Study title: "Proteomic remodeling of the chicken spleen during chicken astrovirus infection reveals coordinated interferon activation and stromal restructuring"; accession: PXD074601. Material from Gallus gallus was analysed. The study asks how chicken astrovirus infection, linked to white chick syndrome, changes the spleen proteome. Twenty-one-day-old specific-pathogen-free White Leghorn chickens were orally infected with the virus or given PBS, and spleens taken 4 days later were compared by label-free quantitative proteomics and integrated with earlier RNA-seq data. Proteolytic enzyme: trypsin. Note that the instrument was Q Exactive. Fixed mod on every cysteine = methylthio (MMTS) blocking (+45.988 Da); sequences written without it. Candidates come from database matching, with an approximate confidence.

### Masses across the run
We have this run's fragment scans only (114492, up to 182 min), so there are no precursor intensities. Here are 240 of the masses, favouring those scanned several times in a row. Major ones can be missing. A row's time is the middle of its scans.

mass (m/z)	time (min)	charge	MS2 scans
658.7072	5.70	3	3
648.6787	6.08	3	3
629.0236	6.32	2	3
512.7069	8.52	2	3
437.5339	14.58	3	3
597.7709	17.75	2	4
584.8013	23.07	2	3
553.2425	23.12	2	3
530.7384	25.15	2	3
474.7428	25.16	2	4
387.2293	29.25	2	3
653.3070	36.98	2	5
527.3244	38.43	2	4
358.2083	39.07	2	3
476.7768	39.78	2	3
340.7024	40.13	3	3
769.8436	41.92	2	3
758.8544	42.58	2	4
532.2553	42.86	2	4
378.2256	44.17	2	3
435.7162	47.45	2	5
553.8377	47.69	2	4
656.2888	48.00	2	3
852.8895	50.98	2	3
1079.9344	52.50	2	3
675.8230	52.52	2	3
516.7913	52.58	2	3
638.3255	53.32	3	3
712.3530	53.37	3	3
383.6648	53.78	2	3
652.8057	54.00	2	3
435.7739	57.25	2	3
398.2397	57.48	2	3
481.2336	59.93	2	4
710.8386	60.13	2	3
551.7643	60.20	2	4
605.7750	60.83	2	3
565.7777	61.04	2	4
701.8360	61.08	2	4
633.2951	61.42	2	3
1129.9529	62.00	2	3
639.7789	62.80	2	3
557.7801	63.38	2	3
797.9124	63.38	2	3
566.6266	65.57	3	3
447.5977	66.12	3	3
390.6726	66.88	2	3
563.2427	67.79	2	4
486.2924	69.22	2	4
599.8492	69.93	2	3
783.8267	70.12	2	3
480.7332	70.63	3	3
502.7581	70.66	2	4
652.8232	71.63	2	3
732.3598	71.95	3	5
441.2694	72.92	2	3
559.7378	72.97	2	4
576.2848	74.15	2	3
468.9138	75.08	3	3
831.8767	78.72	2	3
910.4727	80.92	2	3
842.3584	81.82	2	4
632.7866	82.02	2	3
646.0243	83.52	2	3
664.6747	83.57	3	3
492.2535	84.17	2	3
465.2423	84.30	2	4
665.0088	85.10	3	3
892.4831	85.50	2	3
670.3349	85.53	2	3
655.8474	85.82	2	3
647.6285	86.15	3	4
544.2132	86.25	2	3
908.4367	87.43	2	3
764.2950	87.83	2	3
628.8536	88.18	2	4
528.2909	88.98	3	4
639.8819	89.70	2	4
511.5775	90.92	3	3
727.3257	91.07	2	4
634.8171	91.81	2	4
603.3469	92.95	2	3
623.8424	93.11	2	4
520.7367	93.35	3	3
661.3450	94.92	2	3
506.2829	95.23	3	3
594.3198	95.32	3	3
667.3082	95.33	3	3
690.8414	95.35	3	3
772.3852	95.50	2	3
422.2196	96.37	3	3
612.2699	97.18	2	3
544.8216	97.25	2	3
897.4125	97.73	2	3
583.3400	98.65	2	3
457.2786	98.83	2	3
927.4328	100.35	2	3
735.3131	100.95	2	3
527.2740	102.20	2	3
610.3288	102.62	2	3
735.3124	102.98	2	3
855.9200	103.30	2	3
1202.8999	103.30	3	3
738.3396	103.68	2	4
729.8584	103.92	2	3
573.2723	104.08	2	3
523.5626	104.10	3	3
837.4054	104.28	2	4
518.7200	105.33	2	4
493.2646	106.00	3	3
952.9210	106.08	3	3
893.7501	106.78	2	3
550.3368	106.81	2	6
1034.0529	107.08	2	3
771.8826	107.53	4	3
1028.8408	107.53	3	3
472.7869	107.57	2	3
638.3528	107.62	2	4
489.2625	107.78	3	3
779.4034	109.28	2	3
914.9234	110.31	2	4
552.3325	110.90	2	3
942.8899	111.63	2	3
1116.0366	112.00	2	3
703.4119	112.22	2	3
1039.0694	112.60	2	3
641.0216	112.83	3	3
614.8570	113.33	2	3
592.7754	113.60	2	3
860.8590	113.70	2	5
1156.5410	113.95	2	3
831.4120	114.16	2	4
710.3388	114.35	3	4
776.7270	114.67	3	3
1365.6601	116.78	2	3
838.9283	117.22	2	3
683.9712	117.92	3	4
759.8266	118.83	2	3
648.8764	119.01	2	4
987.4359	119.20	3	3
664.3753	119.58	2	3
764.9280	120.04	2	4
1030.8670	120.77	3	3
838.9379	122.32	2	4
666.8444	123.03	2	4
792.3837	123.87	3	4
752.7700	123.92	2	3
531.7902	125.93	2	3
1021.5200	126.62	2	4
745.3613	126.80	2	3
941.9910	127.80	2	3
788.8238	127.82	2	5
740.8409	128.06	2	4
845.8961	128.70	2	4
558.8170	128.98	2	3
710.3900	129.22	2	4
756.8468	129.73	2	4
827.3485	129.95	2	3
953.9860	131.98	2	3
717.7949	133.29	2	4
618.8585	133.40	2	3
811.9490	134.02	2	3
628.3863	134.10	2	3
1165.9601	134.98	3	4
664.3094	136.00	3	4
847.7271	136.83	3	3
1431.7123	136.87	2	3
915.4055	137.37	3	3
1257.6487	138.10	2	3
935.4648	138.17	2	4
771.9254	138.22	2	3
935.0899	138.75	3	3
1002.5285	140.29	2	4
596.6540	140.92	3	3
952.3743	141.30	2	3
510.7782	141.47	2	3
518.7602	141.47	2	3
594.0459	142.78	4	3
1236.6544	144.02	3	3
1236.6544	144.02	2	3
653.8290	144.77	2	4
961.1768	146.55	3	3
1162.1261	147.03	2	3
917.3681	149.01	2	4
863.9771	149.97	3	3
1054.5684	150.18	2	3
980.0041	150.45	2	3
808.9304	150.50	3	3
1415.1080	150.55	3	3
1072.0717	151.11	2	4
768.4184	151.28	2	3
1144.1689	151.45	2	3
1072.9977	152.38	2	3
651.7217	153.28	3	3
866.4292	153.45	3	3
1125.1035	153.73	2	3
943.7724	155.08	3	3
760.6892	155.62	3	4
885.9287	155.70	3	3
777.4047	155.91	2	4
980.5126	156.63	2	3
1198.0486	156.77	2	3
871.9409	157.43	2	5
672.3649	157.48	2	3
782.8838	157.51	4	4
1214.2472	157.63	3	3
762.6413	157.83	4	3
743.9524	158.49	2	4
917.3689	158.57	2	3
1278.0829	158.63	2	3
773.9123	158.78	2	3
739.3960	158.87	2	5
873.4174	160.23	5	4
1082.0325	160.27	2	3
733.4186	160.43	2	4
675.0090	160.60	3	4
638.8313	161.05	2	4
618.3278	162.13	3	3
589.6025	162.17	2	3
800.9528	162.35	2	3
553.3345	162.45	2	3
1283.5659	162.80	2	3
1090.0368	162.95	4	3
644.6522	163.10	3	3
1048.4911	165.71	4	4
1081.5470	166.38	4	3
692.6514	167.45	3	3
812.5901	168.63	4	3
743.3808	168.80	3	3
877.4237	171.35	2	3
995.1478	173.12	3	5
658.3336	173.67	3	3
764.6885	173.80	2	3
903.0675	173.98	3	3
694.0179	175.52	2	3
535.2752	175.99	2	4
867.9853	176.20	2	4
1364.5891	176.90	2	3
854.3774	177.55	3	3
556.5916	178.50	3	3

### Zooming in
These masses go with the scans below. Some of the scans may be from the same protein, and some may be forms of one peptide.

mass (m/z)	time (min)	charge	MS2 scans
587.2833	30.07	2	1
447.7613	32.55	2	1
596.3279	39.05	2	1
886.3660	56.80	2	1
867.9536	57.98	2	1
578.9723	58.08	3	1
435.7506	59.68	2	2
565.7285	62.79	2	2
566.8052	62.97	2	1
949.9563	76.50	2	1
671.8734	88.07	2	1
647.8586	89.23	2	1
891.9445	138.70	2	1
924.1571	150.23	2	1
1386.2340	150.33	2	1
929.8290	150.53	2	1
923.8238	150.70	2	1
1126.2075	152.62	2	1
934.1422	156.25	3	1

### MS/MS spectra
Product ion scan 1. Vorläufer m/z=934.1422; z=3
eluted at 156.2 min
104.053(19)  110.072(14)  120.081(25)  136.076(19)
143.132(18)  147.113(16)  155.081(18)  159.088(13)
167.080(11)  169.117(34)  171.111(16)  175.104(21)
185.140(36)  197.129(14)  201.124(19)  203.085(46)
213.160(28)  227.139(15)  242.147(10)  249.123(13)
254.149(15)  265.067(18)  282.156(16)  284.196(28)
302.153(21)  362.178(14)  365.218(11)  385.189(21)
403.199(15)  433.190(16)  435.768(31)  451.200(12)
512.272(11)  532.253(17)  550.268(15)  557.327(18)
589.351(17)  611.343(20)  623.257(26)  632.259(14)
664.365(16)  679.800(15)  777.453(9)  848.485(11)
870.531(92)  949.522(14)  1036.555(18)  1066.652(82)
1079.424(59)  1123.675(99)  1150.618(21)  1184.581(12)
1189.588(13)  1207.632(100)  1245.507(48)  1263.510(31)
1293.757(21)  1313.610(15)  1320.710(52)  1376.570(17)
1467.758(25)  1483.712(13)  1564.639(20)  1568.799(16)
Putative peptide: IVAYHSSGCDPSIMGIGPVPAITEVLK - high, 90%
Peak labels: imm. M = 104.05; imm. H = 110.07; imm. Y = 136.08; y1 = 147.11; internal GP = 155.08; internal VA = 171.11; internal PV = 197.13; internal SI = 201.12; b2 = 213.16; internal GPV = 254.15; b3 = 284.20; internal IMG = 302.15; internal PVPA = 365.22; y8^2 = 435.77; internal PAITE = 512.27; y5 = 589.35; internal PAITEV = 611.34; b12-H2O^2 = 623.26; b12^2 = 632.26; b13-H2O^2 = 679.80; y8 = 870.53; y10 = 1066.65; b10 = 1079.42; y11 = 1123.68; b12-H2O = 1245.51; b12 = 1263.51; y13 = 1293.76; b13 = 1376.57; b15 = 1564.64

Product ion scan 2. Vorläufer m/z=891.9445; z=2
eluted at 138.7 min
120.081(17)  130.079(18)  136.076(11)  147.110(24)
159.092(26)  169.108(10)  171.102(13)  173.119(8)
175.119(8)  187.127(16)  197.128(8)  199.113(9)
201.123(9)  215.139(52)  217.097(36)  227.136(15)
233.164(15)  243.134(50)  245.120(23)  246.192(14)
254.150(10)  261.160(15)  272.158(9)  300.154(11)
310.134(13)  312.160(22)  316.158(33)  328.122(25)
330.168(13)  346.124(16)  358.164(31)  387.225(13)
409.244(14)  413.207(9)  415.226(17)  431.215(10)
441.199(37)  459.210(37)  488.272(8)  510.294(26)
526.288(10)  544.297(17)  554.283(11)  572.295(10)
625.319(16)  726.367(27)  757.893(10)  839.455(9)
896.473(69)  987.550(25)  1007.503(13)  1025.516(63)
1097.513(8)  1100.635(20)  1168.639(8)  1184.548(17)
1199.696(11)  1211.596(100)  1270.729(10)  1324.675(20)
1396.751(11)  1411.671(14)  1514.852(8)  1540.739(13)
Putative peptide: LEDTLWEGLTDTYVK - very high, 99%
Peak labels: imm. Y = 136.08; y1 = 147.11; imm. W = 159.09; a2 = 215.14; b2 = 243.13; internal EGL = 300.15; a3 = 330.17; internal EDT = 346.12; b3 = 358.16; y3 = 409.24; a4 = 431.22; b4-H2O = 441.20; b4 = 459.21; y4 = 510.29; a5 = 544.30; b5-H2O = 554.28; b5 = 572.30; y5 = 625.32; y6 = 726.37; y7 = 839.46; y8 = 896.47; y9-H2O = 1007.50; y9 = 1025.52; y10 = 1211.60; y11 = 1324.68; y13 = 1540.74

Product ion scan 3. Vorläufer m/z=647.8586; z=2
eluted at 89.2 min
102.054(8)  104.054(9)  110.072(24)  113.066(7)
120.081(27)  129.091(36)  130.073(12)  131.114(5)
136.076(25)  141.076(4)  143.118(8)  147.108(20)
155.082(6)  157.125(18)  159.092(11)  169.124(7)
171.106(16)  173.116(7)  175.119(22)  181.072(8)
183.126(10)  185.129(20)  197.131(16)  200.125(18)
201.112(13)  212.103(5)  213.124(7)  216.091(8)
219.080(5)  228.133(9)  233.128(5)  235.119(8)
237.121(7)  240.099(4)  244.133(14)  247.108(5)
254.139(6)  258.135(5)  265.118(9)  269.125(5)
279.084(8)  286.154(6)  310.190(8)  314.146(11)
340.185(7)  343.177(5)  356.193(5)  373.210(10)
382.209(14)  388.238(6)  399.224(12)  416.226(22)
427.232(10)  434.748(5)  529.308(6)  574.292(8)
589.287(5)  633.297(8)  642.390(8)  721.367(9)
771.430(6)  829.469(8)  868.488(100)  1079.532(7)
Putative peptide: AGANLPEIIPGSR - very high, 99%
Peak labels: imm. E = 102.05; y1 = 175.12; b4 = 314.15; internal LPE = 340.19; internal GANL = 356.19; y4 = 416.23; b5 = 427.23; y8^2 = 434.75; y5 = 529.31; y6 = 642.39; y7 = 771.43; y8 = 868.49

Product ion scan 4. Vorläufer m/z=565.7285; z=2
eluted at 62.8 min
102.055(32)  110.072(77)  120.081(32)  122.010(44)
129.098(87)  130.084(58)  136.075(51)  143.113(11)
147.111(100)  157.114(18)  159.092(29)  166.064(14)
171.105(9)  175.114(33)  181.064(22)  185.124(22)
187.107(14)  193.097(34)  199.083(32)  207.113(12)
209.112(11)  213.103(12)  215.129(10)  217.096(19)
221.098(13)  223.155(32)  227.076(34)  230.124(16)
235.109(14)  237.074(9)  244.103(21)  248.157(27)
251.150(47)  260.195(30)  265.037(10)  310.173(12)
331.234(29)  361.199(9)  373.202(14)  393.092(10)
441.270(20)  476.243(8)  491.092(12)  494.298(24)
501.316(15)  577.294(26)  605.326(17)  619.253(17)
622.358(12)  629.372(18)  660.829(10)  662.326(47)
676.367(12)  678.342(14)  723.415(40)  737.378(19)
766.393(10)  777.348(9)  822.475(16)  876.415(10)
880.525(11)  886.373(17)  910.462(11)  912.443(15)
Putative peptide: EDCDQYALK - very high, 99%
Peak labels: a1 = 102.06; y1-NH3 = 130.08; imm. Y = 136.08; y1 = 147.11; y2 = 260.20; y3 = 331.23; b4-H2O = 491.09; y4 = 494.30; y5-NH3 = 605.33; y5 = 622.36; y6 = 737.38; y7 = 886.37

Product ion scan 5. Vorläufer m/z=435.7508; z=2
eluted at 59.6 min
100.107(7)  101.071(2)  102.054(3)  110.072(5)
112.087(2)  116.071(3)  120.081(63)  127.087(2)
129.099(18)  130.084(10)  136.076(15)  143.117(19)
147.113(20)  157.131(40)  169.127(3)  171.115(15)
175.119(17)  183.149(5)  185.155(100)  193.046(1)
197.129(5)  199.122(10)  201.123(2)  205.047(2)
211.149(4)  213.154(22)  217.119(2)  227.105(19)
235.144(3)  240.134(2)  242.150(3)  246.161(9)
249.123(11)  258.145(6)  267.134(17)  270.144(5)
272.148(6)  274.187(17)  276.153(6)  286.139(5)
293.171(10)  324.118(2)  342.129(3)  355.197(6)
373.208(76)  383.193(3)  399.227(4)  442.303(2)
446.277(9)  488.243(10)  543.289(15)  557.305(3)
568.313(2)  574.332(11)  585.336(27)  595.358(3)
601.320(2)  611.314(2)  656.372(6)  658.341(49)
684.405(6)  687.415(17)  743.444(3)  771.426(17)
Putative peptide: VLGLDPEK - very high, 99%
Peak labels: imm. E = 102.05; y1 = 147.11; y2-H2O = 258.15; y2 = 276.15; internal GLD = 286.14; internal DPE-H2O = 324.12; internal DPE = 342.13; y3-H2O = 355.20; y3 = 373.21; internal GLDP = 383.19; internal LGLD = 399.23; y5 = 601.32; y6 = 658.34; y7 = 771.43

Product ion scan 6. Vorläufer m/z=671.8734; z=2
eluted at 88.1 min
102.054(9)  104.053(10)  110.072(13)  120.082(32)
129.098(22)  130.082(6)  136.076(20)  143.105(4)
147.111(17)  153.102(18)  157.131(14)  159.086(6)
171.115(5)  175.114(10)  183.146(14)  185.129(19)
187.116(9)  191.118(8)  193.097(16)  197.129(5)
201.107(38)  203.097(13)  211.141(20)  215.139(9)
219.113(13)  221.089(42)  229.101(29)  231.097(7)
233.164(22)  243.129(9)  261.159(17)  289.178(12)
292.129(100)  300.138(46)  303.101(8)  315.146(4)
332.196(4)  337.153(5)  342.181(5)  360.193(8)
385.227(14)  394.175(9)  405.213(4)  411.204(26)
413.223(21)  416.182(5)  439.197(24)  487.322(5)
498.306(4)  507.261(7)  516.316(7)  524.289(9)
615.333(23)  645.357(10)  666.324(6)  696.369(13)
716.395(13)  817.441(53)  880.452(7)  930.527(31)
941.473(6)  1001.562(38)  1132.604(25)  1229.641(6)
Putative peptide: IPMAITAENLAAK - very high, 99%
Peak labels: imm. E = 102.05; imm. M = 104.05; y1 = 147.11; a2 = 183.15; b2 = 211.14; internal PMA = 300.14; b3 = 342.18; a4 = 385.23; b4 = 413.22; y5 = 516.32; y12^2 = 615.33; y6 = 645.36; y7 = 716.40; y8 = 817.44; y9 = 930.53; b9 = 941.47; y10 = 1001.56; y11 = 1132.60; y12 = 1229.64

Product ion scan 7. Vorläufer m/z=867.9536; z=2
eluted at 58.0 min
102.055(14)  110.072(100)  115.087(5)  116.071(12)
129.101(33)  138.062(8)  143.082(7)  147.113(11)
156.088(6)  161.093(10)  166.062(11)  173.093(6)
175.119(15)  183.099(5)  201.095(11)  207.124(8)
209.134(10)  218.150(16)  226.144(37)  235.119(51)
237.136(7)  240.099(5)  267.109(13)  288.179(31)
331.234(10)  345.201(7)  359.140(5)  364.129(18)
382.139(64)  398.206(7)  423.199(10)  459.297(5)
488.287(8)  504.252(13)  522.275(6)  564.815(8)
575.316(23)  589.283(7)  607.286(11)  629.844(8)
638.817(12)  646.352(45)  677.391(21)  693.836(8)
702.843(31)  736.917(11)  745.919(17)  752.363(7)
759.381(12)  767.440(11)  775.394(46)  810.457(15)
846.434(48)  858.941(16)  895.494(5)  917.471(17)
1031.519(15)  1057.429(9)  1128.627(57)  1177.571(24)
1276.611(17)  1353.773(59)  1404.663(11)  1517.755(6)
Putative peptide: DEHPKPQTTLEQLAK - very high, 99%
Peak labels: imm. E = 102.06; imm. H = 110.07; y1-H2O = 129.10; y1 = 147.11; internal HP-CO = 207.12; y2 = 218.15; internal HP = 235.12; internal EH = 267.11; y3 = 331.23; b3-H2O = 364.13; b3 = 382.14; y4 = 459.30; y10^2 = 564.82; b5-H2O = 589.28; b5 = 607.29; b11^2 = 638.82; y12^2 = 677.39; b12-H2O^2 = 693.84; b12^2 = 702.84; y13-H2O^2 = 736.92; y13^2 = 745.92; b13^2 = 759.38; y14^2 = 810.46; p-H2O^2 = 858.94; y10 = 1128.63; b11 = 1276.61; y12 = 1353.77; b12 = 1404.66; b13 = 1517.76

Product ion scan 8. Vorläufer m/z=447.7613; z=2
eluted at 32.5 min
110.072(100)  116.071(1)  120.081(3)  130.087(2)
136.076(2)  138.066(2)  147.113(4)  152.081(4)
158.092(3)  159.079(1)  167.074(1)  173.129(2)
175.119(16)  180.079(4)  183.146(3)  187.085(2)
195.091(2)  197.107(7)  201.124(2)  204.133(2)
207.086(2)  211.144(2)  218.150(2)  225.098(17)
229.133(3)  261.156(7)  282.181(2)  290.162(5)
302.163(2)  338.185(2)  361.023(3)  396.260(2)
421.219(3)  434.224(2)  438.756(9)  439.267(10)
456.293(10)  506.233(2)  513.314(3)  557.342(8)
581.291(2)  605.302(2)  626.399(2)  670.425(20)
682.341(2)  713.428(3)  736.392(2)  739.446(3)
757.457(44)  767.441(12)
Putative peptide: HSLTPLAR - very high, 99%
Peak labels: imm. H = 110.07; y1-NH3 = 158.09; internal SL-CO = 173.13; y1 = 175.12; internal SL = 201.12; b2-H2O = 207.09; internal PL = 211.14; b2 = 225.10; y2-NH3 = 229.13; internal PLA = 282.18; b3 = 338.19; b4-H2O = 421.22; p-H2O^2 = 438.76; y4-NH3 = 439.27; y4 = 456.29; y5 = 557.34; y6 = 670.43; y7-H2O = 739.45; y7 = 757.46

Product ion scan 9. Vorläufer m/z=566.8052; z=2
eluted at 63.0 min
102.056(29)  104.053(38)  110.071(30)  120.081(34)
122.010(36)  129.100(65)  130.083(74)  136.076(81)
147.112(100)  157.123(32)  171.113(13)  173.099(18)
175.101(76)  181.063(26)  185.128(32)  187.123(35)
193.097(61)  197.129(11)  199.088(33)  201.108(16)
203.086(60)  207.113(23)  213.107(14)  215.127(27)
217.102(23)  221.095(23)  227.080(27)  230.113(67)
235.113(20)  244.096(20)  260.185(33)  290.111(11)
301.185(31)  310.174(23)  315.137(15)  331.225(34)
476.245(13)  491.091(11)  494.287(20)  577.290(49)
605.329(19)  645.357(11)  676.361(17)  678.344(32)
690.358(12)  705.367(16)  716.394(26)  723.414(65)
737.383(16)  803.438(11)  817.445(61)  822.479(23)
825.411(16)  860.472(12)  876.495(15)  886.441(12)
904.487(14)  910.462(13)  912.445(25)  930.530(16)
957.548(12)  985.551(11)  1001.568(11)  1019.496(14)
Relative to scan 6, this peptide measures about 210.14 Da lighter. Shared peaks include that scan's y1, y6, y7, y8, y9 and y10. Shifted by that mass: that scan's b4 to 203.09 (b2 here).
Putative peptide: MAITAENLAAK - very high, 99%
Peak labels: imm. E = 102.06; imm. M = 104.05; y1 = 147.11; b2 = 203.09; y6 = 645.36; y7 = 716.39; y8 = 817.45; y9 = 930.53; y10 = 1001.57

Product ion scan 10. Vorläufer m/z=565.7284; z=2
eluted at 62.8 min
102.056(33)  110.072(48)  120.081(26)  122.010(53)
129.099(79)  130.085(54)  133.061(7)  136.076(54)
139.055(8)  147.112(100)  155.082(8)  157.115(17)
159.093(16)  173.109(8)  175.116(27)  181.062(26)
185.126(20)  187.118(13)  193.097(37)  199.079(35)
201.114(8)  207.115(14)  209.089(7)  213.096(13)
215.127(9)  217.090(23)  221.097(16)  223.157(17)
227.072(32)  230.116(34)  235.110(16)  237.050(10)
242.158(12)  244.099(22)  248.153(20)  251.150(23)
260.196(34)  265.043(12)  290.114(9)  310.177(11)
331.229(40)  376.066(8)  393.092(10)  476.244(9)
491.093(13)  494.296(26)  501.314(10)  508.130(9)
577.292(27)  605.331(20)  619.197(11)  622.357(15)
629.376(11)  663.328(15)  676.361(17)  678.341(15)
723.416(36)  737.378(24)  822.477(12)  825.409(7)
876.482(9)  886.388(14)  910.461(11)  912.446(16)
Same precursor as scan 4 and at about the same time. Recurring here: that scan's y1, y2, y3, y4, y5, y6 and y7.
Putative peptide: EDCDQYALK - very high, 99%
Peak labels: a1 = 102.06; y1-NH3 = 130.09; imm. Y = 136.08; y1 = 147.11; y2 = 260.20; y3 = 331.23; b3-H2O = 376.07; internal CDQ = 393.09; b4-H2O = 491.09; y4 = 494.30; y5-NH3 = 605.33; y5 = 622.36; y6 = 737.38; y7 = 886.39

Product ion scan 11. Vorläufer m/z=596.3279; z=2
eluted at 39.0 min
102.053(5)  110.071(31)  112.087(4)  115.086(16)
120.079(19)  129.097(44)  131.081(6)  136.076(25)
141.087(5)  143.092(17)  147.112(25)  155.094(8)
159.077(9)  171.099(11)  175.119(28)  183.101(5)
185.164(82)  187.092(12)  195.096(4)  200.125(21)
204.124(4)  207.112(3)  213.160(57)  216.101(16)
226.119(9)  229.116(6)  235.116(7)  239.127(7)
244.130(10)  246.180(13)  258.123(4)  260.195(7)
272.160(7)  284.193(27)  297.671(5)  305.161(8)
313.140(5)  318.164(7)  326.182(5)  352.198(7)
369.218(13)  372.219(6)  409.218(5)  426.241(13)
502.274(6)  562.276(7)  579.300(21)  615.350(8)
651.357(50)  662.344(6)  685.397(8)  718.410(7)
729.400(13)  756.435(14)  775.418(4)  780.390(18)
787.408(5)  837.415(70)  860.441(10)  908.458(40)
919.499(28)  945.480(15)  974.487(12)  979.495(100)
Putative peptide: LVAAGEGPAGPPR - very high, 99%
Peak labels: imm. E = 102.05; imm. R-NH3 = 112.09; y1 = 175.12; a2 = 185.16; b2 = 213.16; internal GPA = 226.12; b3 = 284.19; y6^2 = 297.67; y7^2 = 326.18; y3-NH3 = 352.20; y3 = 369.22; y4-NH3 = 409.22; y4 = 426.24; y7 = 651.36; y8 = 780.39; y9 = 837.42; y10 = 908.46; y11 = 979.50

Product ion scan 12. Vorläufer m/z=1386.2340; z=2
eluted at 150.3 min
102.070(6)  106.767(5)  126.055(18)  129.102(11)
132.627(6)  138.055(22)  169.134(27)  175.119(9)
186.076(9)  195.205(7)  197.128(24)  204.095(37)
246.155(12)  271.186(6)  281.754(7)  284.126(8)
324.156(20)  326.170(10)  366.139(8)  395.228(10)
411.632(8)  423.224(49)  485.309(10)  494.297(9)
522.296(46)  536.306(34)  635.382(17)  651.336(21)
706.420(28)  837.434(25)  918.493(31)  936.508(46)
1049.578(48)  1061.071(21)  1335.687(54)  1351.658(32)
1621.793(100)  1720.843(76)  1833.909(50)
Putative peptide: VPPEVIDSVIVGNVMQSSPDAIYIAR selected as M+2 - very high, 99%
Peak labels: a2 = 169.13; y1 = 175.12; b2 = 197.13; y2 = 246.16; internal PDA = 284.13; internal PPE = 324.16; internal PEV = 326.17; a4 = 395.23; b4 = 423.22; a5 = 494.30; b5 = 522.30; internal PPEVI = 536.31; b6 = 635.38; internal PPEVID = 651.34; y6 = 706.42; b8 = 837.43; y8 = 918.49; b9 = 936.51; b10 = 1049.58; y25^2 = 1335.69; y12 = 1351.66; y15 = 1621.79; y16 = 1720.84; b18-H2O = 1833.91

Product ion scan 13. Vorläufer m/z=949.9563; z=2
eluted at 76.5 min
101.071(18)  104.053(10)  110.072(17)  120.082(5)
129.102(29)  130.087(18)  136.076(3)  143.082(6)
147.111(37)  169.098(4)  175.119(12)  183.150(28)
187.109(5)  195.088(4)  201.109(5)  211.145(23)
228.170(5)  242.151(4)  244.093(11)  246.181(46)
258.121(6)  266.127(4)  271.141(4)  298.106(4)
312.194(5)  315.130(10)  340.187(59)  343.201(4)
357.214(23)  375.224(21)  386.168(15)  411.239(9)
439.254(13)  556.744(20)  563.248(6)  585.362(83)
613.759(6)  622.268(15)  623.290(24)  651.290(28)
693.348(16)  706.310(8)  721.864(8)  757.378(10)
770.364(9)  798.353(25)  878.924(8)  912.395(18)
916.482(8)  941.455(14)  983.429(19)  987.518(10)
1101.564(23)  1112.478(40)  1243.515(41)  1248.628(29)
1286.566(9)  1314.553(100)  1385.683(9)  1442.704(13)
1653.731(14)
Putative peptide: AAQDAGHFNAEMAPIEVK - very high, 99%
Peak labels: imm. Q = 101.07; imm. M = 104.05; imm. H = 110.07; imm. F = 120.08; y1-H2O = 129.10; y1-NH3 = 130.09; b2 = 143.08; y1 = 147.11; internal AP = 169.10; internal PI-CO = 183.15; internal GH = 195.09; internal PI = 211.15; y2-H2O = 228.17; internal QD = 244.09; y2 = 246.18; internal AGH = 266.13; b3 = 271.14; internal AQD = 315.13; internal PIE = 340.19; y3-H2O = 357.21; y3 = 375.22; b4 = 386.17; internal PIEV = 439.25; b11^2 = 556.74; y5 = 585.36; b12^2 = 622.27; a7 = 623.29; b7 = 651.29; y12^2 = 693.35; b14^2 = 706.31; y13^2 = 721.86; y14^2 = 757.38; a8 = 770.36; b8 = 798.35; y16^2 = 878.92; b9 = 912.40; y8 = 916.48; p-NH3^2 = 941.46; b10 = 983.43; y9 = 987.52; y10 = 1101.56; b11 = 1112.48; b12 = 1243.52; y11 = 1248.63; a13 = 1286.57; b13 = 1314.55; y12 = 1385.68; y13 = 1442.70; b16 = 1653.73

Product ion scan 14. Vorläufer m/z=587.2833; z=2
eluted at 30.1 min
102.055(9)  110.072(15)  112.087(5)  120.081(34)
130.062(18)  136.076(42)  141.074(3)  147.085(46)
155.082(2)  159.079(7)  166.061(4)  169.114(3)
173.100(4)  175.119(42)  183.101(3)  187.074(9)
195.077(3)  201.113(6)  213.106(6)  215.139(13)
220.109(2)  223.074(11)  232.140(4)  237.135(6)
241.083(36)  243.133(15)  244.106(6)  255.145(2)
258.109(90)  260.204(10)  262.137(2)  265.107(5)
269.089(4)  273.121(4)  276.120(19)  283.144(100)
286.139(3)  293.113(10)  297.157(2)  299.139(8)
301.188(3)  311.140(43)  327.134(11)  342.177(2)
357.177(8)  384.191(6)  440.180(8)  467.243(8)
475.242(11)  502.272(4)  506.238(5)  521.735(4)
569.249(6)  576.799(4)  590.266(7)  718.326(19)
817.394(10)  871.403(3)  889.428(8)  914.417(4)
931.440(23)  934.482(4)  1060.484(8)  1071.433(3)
Putative peptide: IENVQDYHR - very high, 99%
Peak labels: imm. E = 102.06; imm. H = 110.07; imm. R-NH3 = 112.09; imm. Y = 136.08; y1 = 175.12; a2 = 215.14; b2 = 243.13; internal NVQ = 342.18; b3 = 357.18; y3 = 475.24; y8-H2O^2 = 521.74; y4 = 590.27; y5 = 718.33; y6 = 817.39; y7-NH3 = 914.42; y7 = 931.44; y8 = 1060.48

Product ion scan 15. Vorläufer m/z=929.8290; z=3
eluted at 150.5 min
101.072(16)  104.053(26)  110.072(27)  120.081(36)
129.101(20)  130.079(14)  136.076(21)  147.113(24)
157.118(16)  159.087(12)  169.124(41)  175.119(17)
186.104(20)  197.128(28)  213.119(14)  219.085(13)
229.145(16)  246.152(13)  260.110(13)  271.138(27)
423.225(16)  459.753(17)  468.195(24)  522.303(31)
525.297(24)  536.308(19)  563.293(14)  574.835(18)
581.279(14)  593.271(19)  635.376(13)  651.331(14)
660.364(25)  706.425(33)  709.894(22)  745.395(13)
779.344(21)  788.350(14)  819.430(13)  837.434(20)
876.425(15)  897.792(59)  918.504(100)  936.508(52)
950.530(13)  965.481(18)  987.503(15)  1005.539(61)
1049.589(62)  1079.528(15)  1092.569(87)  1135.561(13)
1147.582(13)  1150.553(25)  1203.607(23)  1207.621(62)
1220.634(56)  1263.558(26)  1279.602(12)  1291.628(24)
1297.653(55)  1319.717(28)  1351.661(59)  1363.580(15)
Putative peptide: VPPEVIDSVIVGNVM(ox)QSSPDAIYIAR selected as M+2 - high, 90%
Peak labels: imm. Q = 101.07; imm. M = 104.05; imm. Y = 136.08; y1 = 175.12; b2 = 197.13; y2 = 246.15; internal VGN = 271.14; b4 = 423.23; y8^2 = 459.75; internal PPEVI = 536.31; b6 = 635.38; internal PPEVID = 651.33; y6 = 706.43; b8-H2O = 819.43; b8 = 837.43; y8 = 918.50; b9 = 936.51; y9 = 1005.54; b10 = 1049.59; y10 = 1092.57; y11-NH3 = 1203.61; y11 = 1220.63; b13 = 1319.72

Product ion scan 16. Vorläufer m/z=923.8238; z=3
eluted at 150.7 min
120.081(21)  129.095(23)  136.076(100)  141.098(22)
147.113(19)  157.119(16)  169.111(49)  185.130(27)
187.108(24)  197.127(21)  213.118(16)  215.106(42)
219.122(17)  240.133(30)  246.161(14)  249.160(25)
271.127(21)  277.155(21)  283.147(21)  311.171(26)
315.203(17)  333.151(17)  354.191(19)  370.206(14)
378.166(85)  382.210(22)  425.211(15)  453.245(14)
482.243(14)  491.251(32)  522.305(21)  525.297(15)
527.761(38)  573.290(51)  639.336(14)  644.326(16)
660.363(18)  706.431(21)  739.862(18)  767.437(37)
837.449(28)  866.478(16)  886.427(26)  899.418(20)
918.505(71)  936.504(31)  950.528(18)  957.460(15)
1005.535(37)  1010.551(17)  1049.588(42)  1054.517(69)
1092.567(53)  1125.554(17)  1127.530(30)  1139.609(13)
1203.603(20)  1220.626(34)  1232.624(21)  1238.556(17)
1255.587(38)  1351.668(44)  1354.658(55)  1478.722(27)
Putative peptide: VPPEVIDSVIVGNVMQSSPDAIYIAR - high, 90%
Peak labels: imm. Y = 136.08; b2 = 197.13; internal VGNV = 370.21; y4 = 522.31; y6 = 706.43; y8 = 918.51; b9 = 936.50; y9 = 1005.54; b10 = 1049.59; y10 = 1092.57; y11-NH3 = 1203.60; y11 = 1220.63; y12 = 1351.67

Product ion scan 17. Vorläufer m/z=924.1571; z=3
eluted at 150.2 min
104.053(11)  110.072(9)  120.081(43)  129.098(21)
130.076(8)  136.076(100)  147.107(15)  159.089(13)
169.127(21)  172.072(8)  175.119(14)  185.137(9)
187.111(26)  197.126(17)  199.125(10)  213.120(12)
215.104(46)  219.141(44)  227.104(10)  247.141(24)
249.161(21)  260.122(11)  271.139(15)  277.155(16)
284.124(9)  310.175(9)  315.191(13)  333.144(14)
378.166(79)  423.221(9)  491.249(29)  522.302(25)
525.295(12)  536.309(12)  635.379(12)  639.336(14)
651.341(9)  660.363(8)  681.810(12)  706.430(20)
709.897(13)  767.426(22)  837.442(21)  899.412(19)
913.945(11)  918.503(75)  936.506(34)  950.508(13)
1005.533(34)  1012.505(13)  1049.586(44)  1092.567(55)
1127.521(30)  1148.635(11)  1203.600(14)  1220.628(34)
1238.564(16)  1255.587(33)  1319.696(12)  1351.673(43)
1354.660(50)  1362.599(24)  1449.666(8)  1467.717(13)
Putative peptide: VPPEVIDSVIVGNVMQSSPDAIYIAR selected as M+1 - very high, 99%
Peak labels: imm. M = 104.05; imm. Y = 136.08; internal GN = 172.07; y1 = 175.12; b2 = 197.13; internal PE = 227.10; internal IY-CO = 249.16; internal VGN = 271.14; internal IY = 277.16; internal PDA = 284.12; b4 = 423.22; b5 = 522.30; internal PPEVI = 536.31; b6 = 635.38; y6 = 706.43; b8 = 837.44; y8 = 918.50; b9 = 936.51; y9 = 1005.53; b10 = 1049.59; y10 = 1092.57; b11 = 1148.64; y11-NH3 = 1203.60; y11 = 1220.63; b13 = 1319.70; y12 = 1351.67

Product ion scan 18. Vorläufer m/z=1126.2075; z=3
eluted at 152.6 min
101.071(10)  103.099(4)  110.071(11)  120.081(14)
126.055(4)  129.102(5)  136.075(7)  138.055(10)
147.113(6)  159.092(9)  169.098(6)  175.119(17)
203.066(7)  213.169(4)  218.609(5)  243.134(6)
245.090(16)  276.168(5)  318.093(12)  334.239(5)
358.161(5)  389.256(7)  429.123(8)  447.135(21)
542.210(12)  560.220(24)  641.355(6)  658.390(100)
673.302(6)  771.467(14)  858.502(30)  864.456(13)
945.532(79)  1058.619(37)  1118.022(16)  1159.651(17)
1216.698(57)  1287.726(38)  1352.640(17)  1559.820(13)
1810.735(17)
Putative peptide: unidentified

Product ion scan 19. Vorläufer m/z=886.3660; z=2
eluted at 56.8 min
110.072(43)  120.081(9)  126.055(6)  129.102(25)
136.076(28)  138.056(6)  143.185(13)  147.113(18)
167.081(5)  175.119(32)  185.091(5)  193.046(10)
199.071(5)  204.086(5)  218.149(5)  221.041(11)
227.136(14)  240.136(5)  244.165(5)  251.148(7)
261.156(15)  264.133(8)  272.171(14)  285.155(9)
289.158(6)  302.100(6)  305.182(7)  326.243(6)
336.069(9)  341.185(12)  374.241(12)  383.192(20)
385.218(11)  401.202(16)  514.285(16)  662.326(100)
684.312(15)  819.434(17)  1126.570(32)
Putative peptide: CADDSETANYISAHTK - moderate, 75%
Peak labels: imm. H = 110.07; y1-H2O = 129.10; imm. Y = 136.08; y1 = 147.11; a2 = 193.05; b2 = 221.04; internal ADD = 302.10; b3 = 336.07; y3 = 385.22; y7 = 819.43

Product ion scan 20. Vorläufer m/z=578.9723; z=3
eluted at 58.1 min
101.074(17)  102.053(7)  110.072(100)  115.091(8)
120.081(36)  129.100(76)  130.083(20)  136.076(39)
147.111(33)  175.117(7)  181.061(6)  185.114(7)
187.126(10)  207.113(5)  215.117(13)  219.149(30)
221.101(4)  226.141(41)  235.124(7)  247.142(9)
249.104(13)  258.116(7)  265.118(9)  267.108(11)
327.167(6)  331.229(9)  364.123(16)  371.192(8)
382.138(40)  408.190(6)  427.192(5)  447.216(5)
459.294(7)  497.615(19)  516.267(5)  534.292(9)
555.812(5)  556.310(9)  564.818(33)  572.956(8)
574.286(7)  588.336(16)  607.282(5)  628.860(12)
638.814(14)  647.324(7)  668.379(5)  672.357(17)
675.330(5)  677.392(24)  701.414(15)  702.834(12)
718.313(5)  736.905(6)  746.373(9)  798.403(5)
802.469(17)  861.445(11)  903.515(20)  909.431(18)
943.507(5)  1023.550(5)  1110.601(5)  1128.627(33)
The same neutral mass as scan 7, in a different charge state and at about the same time. The peaks in common include that scan's b11^2, b12^2, y1, y3, y4, y10, y10^2 and y12^2.
Putative peptide: DEHPKPQTTLEQLAK - very high, 99%
Peak labels: imm. H = 110.07; y1 = 147.11; internal EH = 267.11; internal PQT = 327.17; y3 = 331.23; b3-H2O = 364.12; internal LEQ = 371.19; b3 = 382.14; b7-NH3^2 = 408.19; y4 = 459.29; y13^3 = 497.62; y10-H2O^2 = 555.81; y10-NH3^2 = 556.31; y10^2 = 564.82; b10^2 = 574.29; y5 = 588.34; b5 = 607.28; y11^2 = 628.86; b11^2 = 638.81; y12-H2O^2 = 668.38; y12^2 = 677.39; y6 = 701.41; b12^2 = 702.83; y13-H2O^2 = 736.91; y7 = 802.47; y8 = 903.52; y10-H2O = 1110.60; y10 = 1128.63

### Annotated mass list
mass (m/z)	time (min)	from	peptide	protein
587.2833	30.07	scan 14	IENVQDYHR	IBA57
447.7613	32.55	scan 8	HSLTPLAR	ACAA2
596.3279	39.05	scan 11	LVAAGEGPAGPPR	IBA57
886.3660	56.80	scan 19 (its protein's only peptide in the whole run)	CADDSETANYISAHTK (uncertain)	ARIH2, if the peptide is right (rests on one peptide)
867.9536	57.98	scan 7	DEHPKPQTTLEQLAK	ACAA2
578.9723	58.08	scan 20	DEHPKPQTTLEQLAK	ACAA2
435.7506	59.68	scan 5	VLGLDPEK	ACAA2
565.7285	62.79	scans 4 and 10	EDCDQYALK	ACAA2
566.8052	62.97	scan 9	MAITAENLAAK	ACAA2
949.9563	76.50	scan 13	AAQDAGHFNAEMAPIEVK	ACAA2
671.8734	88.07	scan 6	IPMAITAENLAAK	ACAA2
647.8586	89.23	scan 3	AGANLPEIIPGSR	IBA57
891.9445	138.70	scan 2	LEDTLWEGLTDTYVK	ACAA2
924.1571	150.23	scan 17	VPPEVIDSVIVGNVMQSSPDAIYIAR selected as M+1	ACAA2
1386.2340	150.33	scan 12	VPPEVIDSVIVGNVMQSSPDAIYIAR selected as M+2	ACAA2
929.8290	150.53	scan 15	VPPEVIDSVIVGNVM(ox)QSSPDAIYIAR selected as M+2	ACAA2
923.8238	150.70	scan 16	VPPEVIDSVIVGNVMQSSPDAIYIAR	ACAA2
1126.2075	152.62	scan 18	unlabelled	-
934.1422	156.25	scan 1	IVAYHSSGCDPSIMGIGPVPAITEVLK	ACAA2

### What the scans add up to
- Scans 1, 2, 4, 5, 6, 7, 8, 9, 10, 12, 13, 15, 16, 17 and 20: 10 peptides of Acetyl-CoA acyltransferase 2 (ACAA2, A0A8V0Y9E4). These scans cover residues 72-97, 170-197, 203-211, 218-235, 246-260, 297-331 and 359-366 of its 422 residues.
- Scans 3, 11 and 14: 3 peptides of Iron-sulfur cluster assembly factor IBA57, mitochondrial (IBA57, A0A8V1A007). These scans cover residues 12-24 and 130-151 of its 286 residues.